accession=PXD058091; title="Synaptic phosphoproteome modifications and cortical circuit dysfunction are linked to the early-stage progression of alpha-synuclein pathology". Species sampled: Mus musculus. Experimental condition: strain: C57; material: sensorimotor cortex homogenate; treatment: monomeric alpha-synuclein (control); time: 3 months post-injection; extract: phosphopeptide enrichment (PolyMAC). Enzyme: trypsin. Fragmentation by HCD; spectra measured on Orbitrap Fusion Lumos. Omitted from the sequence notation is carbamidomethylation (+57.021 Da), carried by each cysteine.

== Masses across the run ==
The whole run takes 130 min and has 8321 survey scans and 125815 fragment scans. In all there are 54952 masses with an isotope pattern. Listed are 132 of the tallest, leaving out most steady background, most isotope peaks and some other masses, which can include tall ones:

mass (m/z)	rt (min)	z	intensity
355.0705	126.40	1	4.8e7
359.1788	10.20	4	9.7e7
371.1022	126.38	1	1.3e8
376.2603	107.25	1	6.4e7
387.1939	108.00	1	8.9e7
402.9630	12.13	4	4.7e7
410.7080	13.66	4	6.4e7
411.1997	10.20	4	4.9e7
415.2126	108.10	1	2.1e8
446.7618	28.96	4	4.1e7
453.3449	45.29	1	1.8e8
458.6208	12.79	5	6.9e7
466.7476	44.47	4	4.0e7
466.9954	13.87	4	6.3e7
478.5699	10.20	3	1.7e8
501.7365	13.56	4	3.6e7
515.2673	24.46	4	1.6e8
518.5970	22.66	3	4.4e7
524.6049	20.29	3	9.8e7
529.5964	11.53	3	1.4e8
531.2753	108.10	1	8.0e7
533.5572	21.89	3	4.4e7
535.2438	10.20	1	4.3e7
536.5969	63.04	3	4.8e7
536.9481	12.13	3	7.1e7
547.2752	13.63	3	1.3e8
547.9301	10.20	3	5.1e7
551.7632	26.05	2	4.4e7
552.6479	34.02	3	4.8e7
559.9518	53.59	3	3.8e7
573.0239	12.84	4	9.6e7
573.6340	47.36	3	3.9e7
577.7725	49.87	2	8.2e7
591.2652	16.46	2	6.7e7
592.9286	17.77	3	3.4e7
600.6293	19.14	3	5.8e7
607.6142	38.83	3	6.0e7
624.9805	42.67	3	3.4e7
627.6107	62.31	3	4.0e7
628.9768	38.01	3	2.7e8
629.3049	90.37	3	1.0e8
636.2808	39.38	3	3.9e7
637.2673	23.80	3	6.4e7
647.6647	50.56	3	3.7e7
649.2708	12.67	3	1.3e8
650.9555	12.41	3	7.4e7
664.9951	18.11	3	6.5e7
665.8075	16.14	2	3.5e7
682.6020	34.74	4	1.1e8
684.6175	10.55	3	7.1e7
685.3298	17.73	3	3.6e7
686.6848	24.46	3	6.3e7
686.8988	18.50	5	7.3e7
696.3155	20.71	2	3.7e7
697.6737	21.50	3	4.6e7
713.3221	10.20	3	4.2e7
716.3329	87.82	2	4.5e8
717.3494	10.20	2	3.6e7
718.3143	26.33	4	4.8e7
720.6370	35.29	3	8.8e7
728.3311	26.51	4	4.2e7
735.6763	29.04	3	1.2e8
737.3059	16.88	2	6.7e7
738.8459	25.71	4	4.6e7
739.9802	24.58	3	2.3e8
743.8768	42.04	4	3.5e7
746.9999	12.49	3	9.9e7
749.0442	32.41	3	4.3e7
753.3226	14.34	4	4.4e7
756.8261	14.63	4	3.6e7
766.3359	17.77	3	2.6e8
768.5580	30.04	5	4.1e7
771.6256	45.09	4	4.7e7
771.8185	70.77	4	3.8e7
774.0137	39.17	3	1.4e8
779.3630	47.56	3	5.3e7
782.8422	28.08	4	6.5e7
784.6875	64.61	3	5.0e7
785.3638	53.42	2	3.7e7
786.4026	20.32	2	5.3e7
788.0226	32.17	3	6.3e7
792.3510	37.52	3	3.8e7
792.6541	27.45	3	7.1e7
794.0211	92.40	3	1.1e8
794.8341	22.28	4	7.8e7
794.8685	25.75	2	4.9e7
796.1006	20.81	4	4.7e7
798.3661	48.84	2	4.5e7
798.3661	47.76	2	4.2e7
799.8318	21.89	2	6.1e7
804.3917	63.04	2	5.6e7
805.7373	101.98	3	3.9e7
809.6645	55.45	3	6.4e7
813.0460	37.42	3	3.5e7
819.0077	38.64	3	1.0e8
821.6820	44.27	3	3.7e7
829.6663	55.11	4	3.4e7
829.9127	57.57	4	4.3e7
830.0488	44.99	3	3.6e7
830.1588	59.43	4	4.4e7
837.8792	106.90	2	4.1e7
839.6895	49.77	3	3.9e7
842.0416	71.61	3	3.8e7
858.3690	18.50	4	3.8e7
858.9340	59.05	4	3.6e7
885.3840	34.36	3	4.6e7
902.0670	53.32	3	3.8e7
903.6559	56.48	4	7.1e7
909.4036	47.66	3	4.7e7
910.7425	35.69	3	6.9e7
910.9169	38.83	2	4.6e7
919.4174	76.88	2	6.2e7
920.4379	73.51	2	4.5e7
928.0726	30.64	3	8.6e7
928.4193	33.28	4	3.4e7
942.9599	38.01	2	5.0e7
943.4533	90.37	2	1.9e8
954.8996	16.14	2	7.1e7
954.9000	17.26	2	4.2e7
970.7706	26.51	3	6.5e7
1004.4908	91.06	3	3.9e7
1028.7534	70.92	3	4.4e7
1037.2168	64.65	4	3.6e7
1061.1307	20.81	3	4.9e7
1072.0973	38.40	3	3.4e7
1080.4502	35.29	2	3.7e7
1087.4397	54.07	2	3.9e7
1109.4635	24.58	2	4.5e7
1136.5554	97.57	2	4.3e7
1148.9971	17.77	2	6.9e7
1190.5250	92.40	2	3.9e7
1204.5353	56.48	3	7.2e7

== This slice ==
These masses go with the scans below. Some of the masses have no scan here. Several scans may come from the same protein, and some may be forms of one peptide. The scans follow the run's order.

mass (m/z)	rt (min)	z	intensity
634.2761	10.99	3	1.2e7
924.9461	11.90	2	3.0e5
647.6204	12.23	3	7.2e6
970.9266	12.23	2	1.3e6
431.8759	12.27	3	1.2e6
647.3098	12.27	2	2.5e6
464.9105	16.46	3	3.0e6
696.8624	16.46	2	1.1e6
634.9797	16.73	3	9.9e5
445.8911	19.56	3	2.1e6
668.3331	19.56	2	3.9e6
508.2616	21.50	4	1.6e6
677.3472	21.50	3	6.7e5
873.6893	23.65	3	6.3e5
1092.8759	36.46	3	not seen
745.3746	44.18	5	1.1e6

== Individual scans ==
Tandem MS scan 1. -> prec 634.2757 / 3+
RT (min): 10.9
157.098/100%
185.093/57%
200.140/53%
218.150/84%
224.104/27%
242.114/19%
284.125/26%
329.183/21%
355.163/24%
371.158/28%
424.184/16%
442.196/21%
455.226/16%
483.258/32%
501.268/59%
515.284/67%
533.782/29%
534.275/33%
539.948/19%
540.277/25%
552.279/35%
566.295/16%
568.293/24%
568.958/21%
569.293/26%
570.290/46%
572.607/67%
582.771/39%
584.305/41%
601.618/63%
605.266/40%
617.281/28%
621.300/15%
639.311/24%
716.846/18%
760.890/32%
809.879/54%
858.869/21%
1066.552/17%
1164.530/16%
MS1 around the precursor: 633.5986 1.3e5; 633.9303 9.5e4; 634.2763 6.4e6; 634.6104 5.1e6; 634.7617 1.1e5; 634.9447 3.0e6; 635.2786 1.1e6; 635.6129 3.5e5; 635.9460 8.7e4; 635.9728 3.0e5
Call: SPGEAKS(ph)PAEAKS(ph)PGEAK (very high, 99%)
Ions assigned: 218.150 [y2]; 501.268 [y5]; 1164.530 [y11]; 582.771 [y11^2]; 858.869 [y16^2]; 605.266 [y17^3]; 185.093 [b2]; 242.114 [b3]; 371.158 [b4]; 442.196 [b5]; 570.290 [b6]; 617.281 [b12^2]; 200.140 [y2-H2O]; 329.183 [y3-H2O]; 483.258 [y5-H2O]; 1066.552 [y11-H3PO4]; 533.782 [y11-H3PO4^2]; 716.846 [y14-H3PO4^2]; 809.879 [y16-H3PO4^2]; 224.104 [b3-H2O]; 424.184 [b5-H2O]; 552.279 [b6-H2O]; 639.311 [b7-H3PO4]; 568.293 [b12-H3PO4^2]; 157.098 [a2]; 601.618 [parent-H3PO4^3]; 284.125 [int. PGE]; 355.163 [int. PGEA]

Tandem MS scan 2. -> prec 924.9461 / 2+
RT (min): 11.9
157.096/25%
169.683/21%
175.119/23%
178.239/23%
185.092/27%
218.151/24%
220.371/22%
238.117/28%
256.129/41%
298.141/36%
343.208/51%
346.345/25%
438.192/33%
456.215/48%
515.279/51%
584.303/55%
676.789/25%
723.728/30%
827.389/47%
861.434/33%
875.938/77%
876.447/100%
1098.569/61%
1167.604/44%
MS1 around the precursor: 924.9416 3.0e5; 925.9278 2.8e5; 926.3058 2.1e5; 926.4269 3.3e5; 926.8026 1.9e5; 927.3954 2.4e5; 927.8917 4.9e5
Call: SPAEAKS(ph)PAEAKSPAEAK (high, 90%)
Ions assigned: 218.151 [y2]; 515.279 [y5]; 1098.569 [y11]; 185.092 [b2]; 256.129 [b3]; 456.215 [b5]; 584.303 [b6]; 1167.604 [y12-H3PO4]; 238.117 [b3-H2O]; 438.192 [b5-H2O]; 157.096 [a2]; 875.938 [parent-H3PO4^2]; 298.141 [int. PAE]; 876.447 [parent-H3PO4^2 isotope]

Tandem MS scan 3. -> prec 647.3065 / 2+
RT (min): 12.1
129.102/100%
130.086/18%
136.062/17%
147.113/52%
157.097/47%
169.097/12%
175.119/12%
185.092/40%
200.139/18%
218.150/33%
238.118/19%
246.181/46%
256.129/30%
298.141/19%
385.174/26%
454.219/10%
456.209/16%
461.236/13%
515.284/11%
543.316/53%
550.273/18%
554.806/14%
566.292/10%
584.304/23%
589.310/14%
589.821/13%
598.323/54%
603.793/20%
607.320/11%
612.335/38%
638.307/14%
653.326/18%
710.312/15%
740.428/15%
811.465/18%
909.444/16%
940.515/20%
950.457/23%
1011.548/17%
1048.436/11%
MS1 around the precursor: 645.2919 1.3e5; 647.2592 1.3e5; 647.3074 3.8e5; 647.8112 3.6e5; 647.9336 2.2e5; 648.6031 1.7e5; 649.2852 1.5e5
Call: SPAEAKS(ph)PAEVK (high, 90%)
Ions assigned: 147.113 [y1]; 246.181 [y2]; 543.316 [y5]; 710.312 [y6]; 909.444 [y8]; 603.793 [y11^2]; 185.092 [b2]; 256.129 [b3]; 385.174 [b4]; 456.209 [b5]; 584.304 [b6]; 1048.436 [b10]; 129.102 [y1-H2O]; 130.086 [y1-NH3]; 612.335 [y6-H3PO4]; 740.428 [y7-H3PO4]; 811.465 [y8-H3PO4]; 940.515 [y9-H3PO4]; 1011.548 [y10-H3PO4]; 554.806 [y11-H3PO4^2]; 238.118 [b3-H2O]; 566.292 [b6-H2O]; 653.326 [b7-H3PO4]; 950.457 [b10-H3PO4]; 157.097 [a2]; 598.323 [parent-H3PO4^2]; 638.307 [parent-H2O^2]; 169.097 [int. PA]; 200.139 [int. AK]; 298.141 [int. PAE]

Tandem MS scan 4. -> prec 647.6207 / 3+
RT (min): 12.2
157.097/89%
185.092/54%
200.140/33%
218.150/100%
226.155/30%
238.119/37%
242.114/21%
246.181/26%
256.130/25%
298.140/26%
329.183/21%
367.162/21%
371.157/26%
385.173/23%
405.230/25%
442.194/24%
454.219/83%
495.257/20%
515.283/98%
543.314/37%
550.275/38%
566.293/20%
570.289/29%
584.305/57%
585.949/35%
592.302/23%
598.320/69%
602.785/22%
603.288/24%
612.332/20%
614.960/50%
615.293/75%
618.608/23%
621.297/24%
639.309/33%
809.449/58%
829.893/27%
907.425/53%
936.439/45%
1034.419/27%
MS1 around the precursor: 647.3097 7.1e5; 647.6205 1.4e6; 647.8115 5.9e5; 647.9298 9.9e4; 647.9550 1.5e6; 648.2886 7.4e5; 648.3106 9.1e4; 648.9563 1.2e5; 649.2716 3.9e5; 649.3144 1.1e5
Call: SPGEAKS(ph)PAEPKS(ph)PAEAK (very high, 99%)
Ions assigned: 218.150 [y2]; 515.283 [y5]; 907.425 [y8]; 454.219 [y8^2]; 602.785 [y11^2]; 618.608 [y17^3]; 185.092 [b2]; 242.114 [b3]; 371.157 [b4]; 442.194 [b5]; 570.289 [b6]; 1034.419 [b10]; 200.140 [y2-H2O]; 329.183 [y3-H2O]; 584.305 [y6-H3PO4]; 809.449 [y8-H3PO4]; 405.230 [y8-H3PO4^2]; 829.893 [y16-H3PO4^2]; 639.309 [b7-H3PO4]; 936.439 [b10-H3PO4]; 157.097 [a2]; 614.960 [parent-H3PO4^3]; 226.155 [int. PK]; 298.140 [int. PAE]; 603.288 [y11^2 isotope]; 615.293 [parent-H3PO4^3 isotope]

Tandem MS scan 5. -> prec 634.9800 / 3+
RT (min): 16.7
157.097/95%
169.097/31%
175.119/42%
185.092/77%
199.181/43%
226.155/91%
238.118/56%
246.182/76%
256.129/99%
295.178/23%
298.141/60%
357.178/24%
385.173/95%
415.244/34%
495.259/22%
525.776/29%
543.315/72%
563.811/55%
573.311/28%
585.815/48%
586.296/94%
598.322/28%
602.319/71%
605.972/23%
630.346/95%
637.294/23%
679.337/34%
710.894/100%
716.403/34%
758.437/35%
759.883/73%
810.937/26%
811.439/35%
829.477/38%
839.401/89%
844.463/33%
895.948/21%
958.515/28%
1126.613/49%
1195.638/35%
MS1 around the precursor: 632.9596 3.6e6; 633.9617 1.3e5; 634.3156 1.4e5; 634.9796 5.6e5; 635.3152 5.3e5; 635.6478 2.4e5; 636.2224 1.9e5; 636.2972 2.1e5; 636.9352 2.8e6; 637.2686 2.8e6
Against scan 3, the neutral mass is about 609.32 Da heavier. Shared peaks include scan 3's b2, b3, b4, y2 and y5.
Call: SPAEPKS(ph)PAEAKSPAEVK (very high, 99%)
Ions assigned: 246.182 [y2]; 543.315 [y5]; 630.346 [y6]; 758.437 [y7]; 829.477 [y8]; 415.244 [y8^2]; 958.515 [y9]; 1126.613 [y11]; 563.811 [y11^2]; 759.883 [y14^2]; 605.972 [y17^3]; 185.092 [b2]; 256.129 [b3]; 385.173 [b4]; 637.294 [b12^2]; 1195.638 [y12-H3PO4]; 598.322 [y12-H3PO4^2]; 710.894 [y14-H3PO4^2]; 810.937 [y16-H3PO4^2]; 238.118 [b3-H2O]; 679.337 [b7-H3PO4]; 157.097 [a2]; 357.178 [a4]; 602.319 [parent-H3PO4^3]; 169.097 [int. PA]; 226.155 [int. PK]; 298.141 [int. PAE]; 811.439 [y16-H3PO4^2 isotope]

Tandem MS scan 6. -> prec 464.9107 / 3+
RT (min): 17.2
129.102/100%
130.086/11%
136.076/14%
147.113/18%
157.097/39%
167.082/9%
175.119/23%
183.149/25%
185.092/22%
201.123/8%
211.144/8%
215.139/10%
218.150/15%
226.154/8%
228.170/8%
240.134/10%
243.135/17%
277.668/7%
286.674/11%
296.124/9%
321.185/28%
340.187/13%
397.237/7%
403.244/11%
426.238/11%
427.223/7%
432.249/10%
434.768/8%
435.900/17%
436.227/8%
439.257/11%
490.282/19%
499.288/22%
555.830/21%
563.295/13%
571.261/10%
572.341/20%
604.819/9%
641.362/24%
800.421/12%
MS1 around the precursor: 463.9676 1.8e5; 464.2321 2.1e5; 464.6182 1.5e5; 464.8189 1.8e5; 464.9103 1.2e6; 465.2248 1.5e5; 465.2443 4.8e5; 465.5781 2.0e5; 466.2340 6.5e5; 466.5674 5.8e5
Call: SPIEVKS(ph)PEKAK (very high, 99%)
Ions assigned: 147.113 [y1]; 218.150 [y2]; 572.341 [y5]; 286.674 [y5^2]; 604.819 [y10^2]; 435.900 [y11^3]; 185.092 [b2]; 427.223 [b4]; 129.102 [y1-H2O]; 130.086 [y1-NH3]; 201.123 [y2-NH3]; 277.668 [y5-H2O^2]; 641.362 [y6-H3PO4]; 321.185 [y6-H3PO4^2]; 434.768 [y8-H3PO4^2]; 499.288 [y9-H3PO4^2]; 555.830 [y10-H3PO4^2]; 167.082 [b2-H2O]; 157.097 [a2]; 432.249 [parent-H3PO4^3]; 183.149 [int. PI-CO]; 211.144 [int. PI]; 215.139 [int. IE-CO]; 228.170 [int. VK]; 243.135 [int. IE]; 340.187 [int. PIE]; 426.238 [int. PEKA]; 439.257 [int. PIEV]

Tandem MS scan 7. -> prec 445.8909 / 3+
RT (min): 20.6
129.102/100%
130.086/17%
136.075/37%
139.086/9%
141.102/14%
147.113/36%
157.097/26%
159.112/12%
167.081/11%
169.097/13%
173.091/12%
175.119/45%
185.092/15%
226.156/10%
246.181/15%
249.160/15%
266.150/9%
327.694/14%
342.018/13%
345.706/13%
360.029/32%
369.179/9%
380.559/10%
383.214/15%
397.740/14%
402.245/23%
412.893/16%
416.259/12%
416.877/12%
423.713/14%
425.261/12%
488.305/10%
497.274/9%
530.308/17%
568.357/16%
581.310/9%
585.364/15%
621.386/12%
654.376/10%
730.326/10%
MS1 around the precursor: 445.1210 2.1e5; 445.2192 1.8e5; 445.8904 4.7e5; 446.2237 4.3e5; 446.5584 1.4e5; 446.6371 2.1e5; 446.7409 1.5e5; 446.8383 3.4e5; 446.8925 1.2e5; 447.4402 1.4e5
Call: SPAEAKS(ph)PIEVK (high, 95%)
Ions assigned: 147.113 [y1]; 246.181 [y2]; 488.305 [y4]; 585.364 [y5]; 416.877 [y11^3]; 185.092 [b2]; 129.102 [y1-H2O]; 130.086 [y1-NH3]; 654.376 [y6-H3PO4]; 327.694 [y6-H3PO4^2]; 167.081 [b2-H2O]; 157.097 [a2]; 369.179 [int. PAEA]; 497.274 [int. PAEAK]

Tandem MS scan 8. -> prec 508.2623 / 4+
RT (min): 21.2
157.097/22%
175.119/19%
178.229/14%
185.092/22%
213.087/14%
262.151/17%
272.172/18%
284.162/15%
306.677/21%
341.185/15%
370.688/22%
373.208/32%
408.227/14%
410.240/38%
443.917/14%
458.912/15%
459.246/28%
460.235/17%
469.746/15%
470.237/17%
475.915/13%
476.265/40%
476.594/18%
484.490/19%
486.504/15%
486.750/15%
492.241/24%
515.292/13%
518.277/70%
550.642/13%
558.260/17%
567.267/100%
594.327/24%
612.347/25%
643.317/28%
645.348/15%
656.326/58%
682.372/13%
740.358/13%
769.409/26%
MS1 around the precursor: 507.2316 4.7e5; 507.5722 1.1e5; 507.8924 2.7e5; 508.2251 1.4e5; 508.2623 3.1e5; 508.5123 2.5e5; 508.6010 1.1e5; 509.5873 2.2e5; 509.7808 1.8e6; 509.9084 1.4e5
Call: SPVKEDIKPPAEAKS(ph)PEK (high, 90%)
Ions assigned: 373.208 [y3]; 567.267 [y10^2]; 458.912 [y12^3]; 486.504 [y17^4]; 185.092 [b2]; 284.162 [b3]; 656.326 [b6]; 769.409 [b7]; 469.746 [y9-H3PO4^2]; 518.277 [y10-H3PO4^2]; 558.260 [y10-H2O^2]; 262.151 [b5-H2O^2]; 157.097 [a2]; 594.327 [int. PPAEAK]; 486.750 [y17^4 isotope]

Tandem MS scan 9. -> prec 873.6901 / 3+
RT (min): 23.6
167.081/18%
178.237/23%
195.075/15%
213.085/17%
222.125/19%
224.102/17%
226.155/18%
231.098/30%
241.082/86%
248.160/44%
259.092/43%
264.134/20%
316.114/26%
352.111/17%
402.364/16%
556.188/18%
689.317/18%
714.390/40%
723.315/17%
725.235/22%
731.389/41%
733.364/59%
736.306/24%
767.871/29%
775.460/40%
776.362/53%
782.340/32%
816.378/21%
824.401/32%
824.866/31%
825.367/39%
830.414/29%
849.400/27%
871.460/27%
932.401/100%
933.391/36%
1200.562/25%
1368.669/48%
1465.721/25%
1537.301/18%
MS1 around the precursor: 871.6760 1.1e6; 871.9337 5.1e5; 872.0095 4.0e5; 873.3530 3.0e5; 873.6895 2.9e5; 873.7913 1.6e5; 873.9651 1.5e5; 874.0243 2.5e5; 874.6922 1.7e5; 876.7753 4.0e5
Call: EEEEGAAATS(ph)PPAEEAAS(ph)PEKETK with an M+1 precursor (moderate, 80%) / EEEEGAAAT(ph)SPPAEEAAS(ph)PEKETK with an M+1 precursor (very low, 10%)
Ions assigned, taking the likeliest candidate: 248.160 [y2]; 731.389 [y6]; 782.340 [y14^2]; 259.092 [b2]; 871.460 [y8-H3PO4]; 1200.562 [y11-H3PO4]; 1368.669 [y13-H3PO4]; 1465.721 [y14-H3PO4]; 733.364 [y14-H3PO4^2]; 241.082 [b2-H2O]; 556.188 [b5-H2O]; 231.098 [a2]; 316.114 [int. EEG]

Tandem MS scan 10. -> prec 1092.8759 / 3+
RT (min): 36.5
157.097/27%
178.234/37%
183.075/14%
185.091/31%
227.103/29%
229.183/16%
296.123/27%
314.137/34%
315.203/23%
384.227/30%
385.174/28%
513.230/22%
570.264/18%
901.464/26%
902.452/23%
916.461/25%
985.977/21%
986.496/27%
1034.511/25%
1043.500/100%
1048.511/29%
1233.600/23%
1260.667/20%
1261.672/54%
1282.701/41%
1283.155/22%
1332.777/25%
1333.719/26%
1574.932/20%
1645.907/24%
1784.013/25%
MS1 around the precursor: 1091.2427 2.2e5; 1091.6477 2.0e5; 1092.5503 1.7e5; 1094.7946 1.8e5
Call: SPEAQTPVQEEAKHPTDIRPPEQVKS(ph)PAK with an M+2 precursor (low, 55%)
Ions assigned: 315.203 [y3]; 185.091 [b2]; 314.137 [b3]; 385.174 [b4]; 513.230 [b5]; 384.227 [y4-H3PO4]; 296.123 [b3-H2O]; 157.097 [a2]

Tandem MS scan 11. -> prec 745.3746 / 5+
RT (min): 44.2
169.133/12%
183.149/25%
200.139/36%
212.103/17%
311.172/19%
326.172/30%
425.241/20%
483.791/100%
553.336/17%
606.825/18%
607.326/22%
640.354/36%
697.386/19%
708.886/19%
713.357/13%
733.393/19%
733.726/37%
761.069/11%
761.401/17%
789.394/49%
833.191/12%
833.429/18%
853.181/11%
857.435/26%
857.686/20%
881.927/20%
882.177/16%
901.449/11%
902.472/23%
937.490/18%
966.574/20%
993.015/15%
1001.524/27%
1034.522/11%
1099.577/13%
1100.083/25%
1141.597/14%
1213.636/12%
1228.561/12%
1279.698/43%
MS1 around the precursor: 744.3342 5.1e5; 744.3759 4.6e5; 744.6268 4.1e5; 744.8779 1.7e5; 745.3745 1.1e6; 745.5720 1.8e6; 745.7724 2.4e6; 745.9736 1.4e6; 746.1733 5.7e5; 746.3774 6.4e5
Call: AKPLDVKS(ph)PEAQT(ph)PVQEEAKHPTDIRPPEQVK (high, 90%)
Ions assigned: 697.386 [y6]; 966.574 [y8]; 483.791 [y8^2]; 1279.698 [y11]; 640.354 [y11^2]; 708.886 [y12^2]; 937.490 [y16^2]; 1001.524 [y17^2]; 1099.577 [y19^2]; 733.393 [y19^3]; 200.139 [b2]; 993.015 [y17-NH3^2]; 901.449 [b8-H2O]; 326.172 [int. PLD]; 425.241 [int. PLDV]; 553.336 [int. PLDVK]; 733.726 [y19^3 isotope]; 1100.083 [y19^2 isotope]

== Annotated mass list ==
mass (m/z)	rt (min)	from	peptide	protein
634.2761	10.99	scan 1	SPGEAKS(ph)PAEAKS(ph)PGEAK	Nefh
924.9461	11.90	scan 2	SPAEAKS(ph)PAEAKSPAEAK	Nefh
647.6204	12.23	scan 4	SPGEAKS(ph)PAEPKS(ph)PAEAK	Nefh
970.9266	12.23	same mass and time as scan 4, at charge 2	SPGEAKS(ph)PAEPKS(ph)PAEAK	Nefh
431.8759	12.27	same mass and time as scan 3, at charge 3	SPAEAKS(ph)PAEVK	Nefh
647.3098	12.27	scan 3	SPAEAKS(ph)PAEVK	Nefh
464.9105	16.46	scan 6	SPIEVKS(ph)PEKAK	Nefh
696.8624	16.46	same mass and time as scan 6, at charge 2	SPIEVKS(ph)PEKAK	Nefh
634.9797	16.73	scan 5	SPAEPKS(ph)PAEAKSPAEVK	Nefh
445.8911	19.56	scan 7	SPAEAKS(ph)PIEVK	Nefh
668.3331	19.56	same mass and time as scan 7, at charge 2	SPAEAKS(ph)PIEVK	Nefh
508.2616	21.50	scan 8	SPVKEDIKPPAEAKS(ph)PEK	Nefh
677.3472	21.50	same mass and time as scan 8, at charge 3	SPVKEDIKPPAEAKS(ph)PEK	Nefh
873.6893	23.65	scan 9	EEEEGAAATS(ph)PPAEEAAS(ph)PEKETK with an M+1 precursor (site uncertain)	Nefh
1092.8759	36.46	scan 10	SPEAQTPVQEEAKHPTDIRPPEQVKS(ph)PAK with an M+2 precursor (uncertain)	Nefh, if the peptide is right
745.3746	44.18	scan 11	AKPLDVKS(ph)PEAQT(ph)PVQEEAKHPTDIRPPEQVK	Nefh

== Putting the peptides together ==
- Scans 1, 2, 3, 4, 5, 6, 7, 8, 9 and 11: 10 peptides of Neurofilament heavy polypeptide (Nefh, P19246). These scans cover residues 491-514, 529-546, 601-618, 667-702, 757-774, 795-812 and 827-858 of its 1090 residues. Scan 10 may belong here too.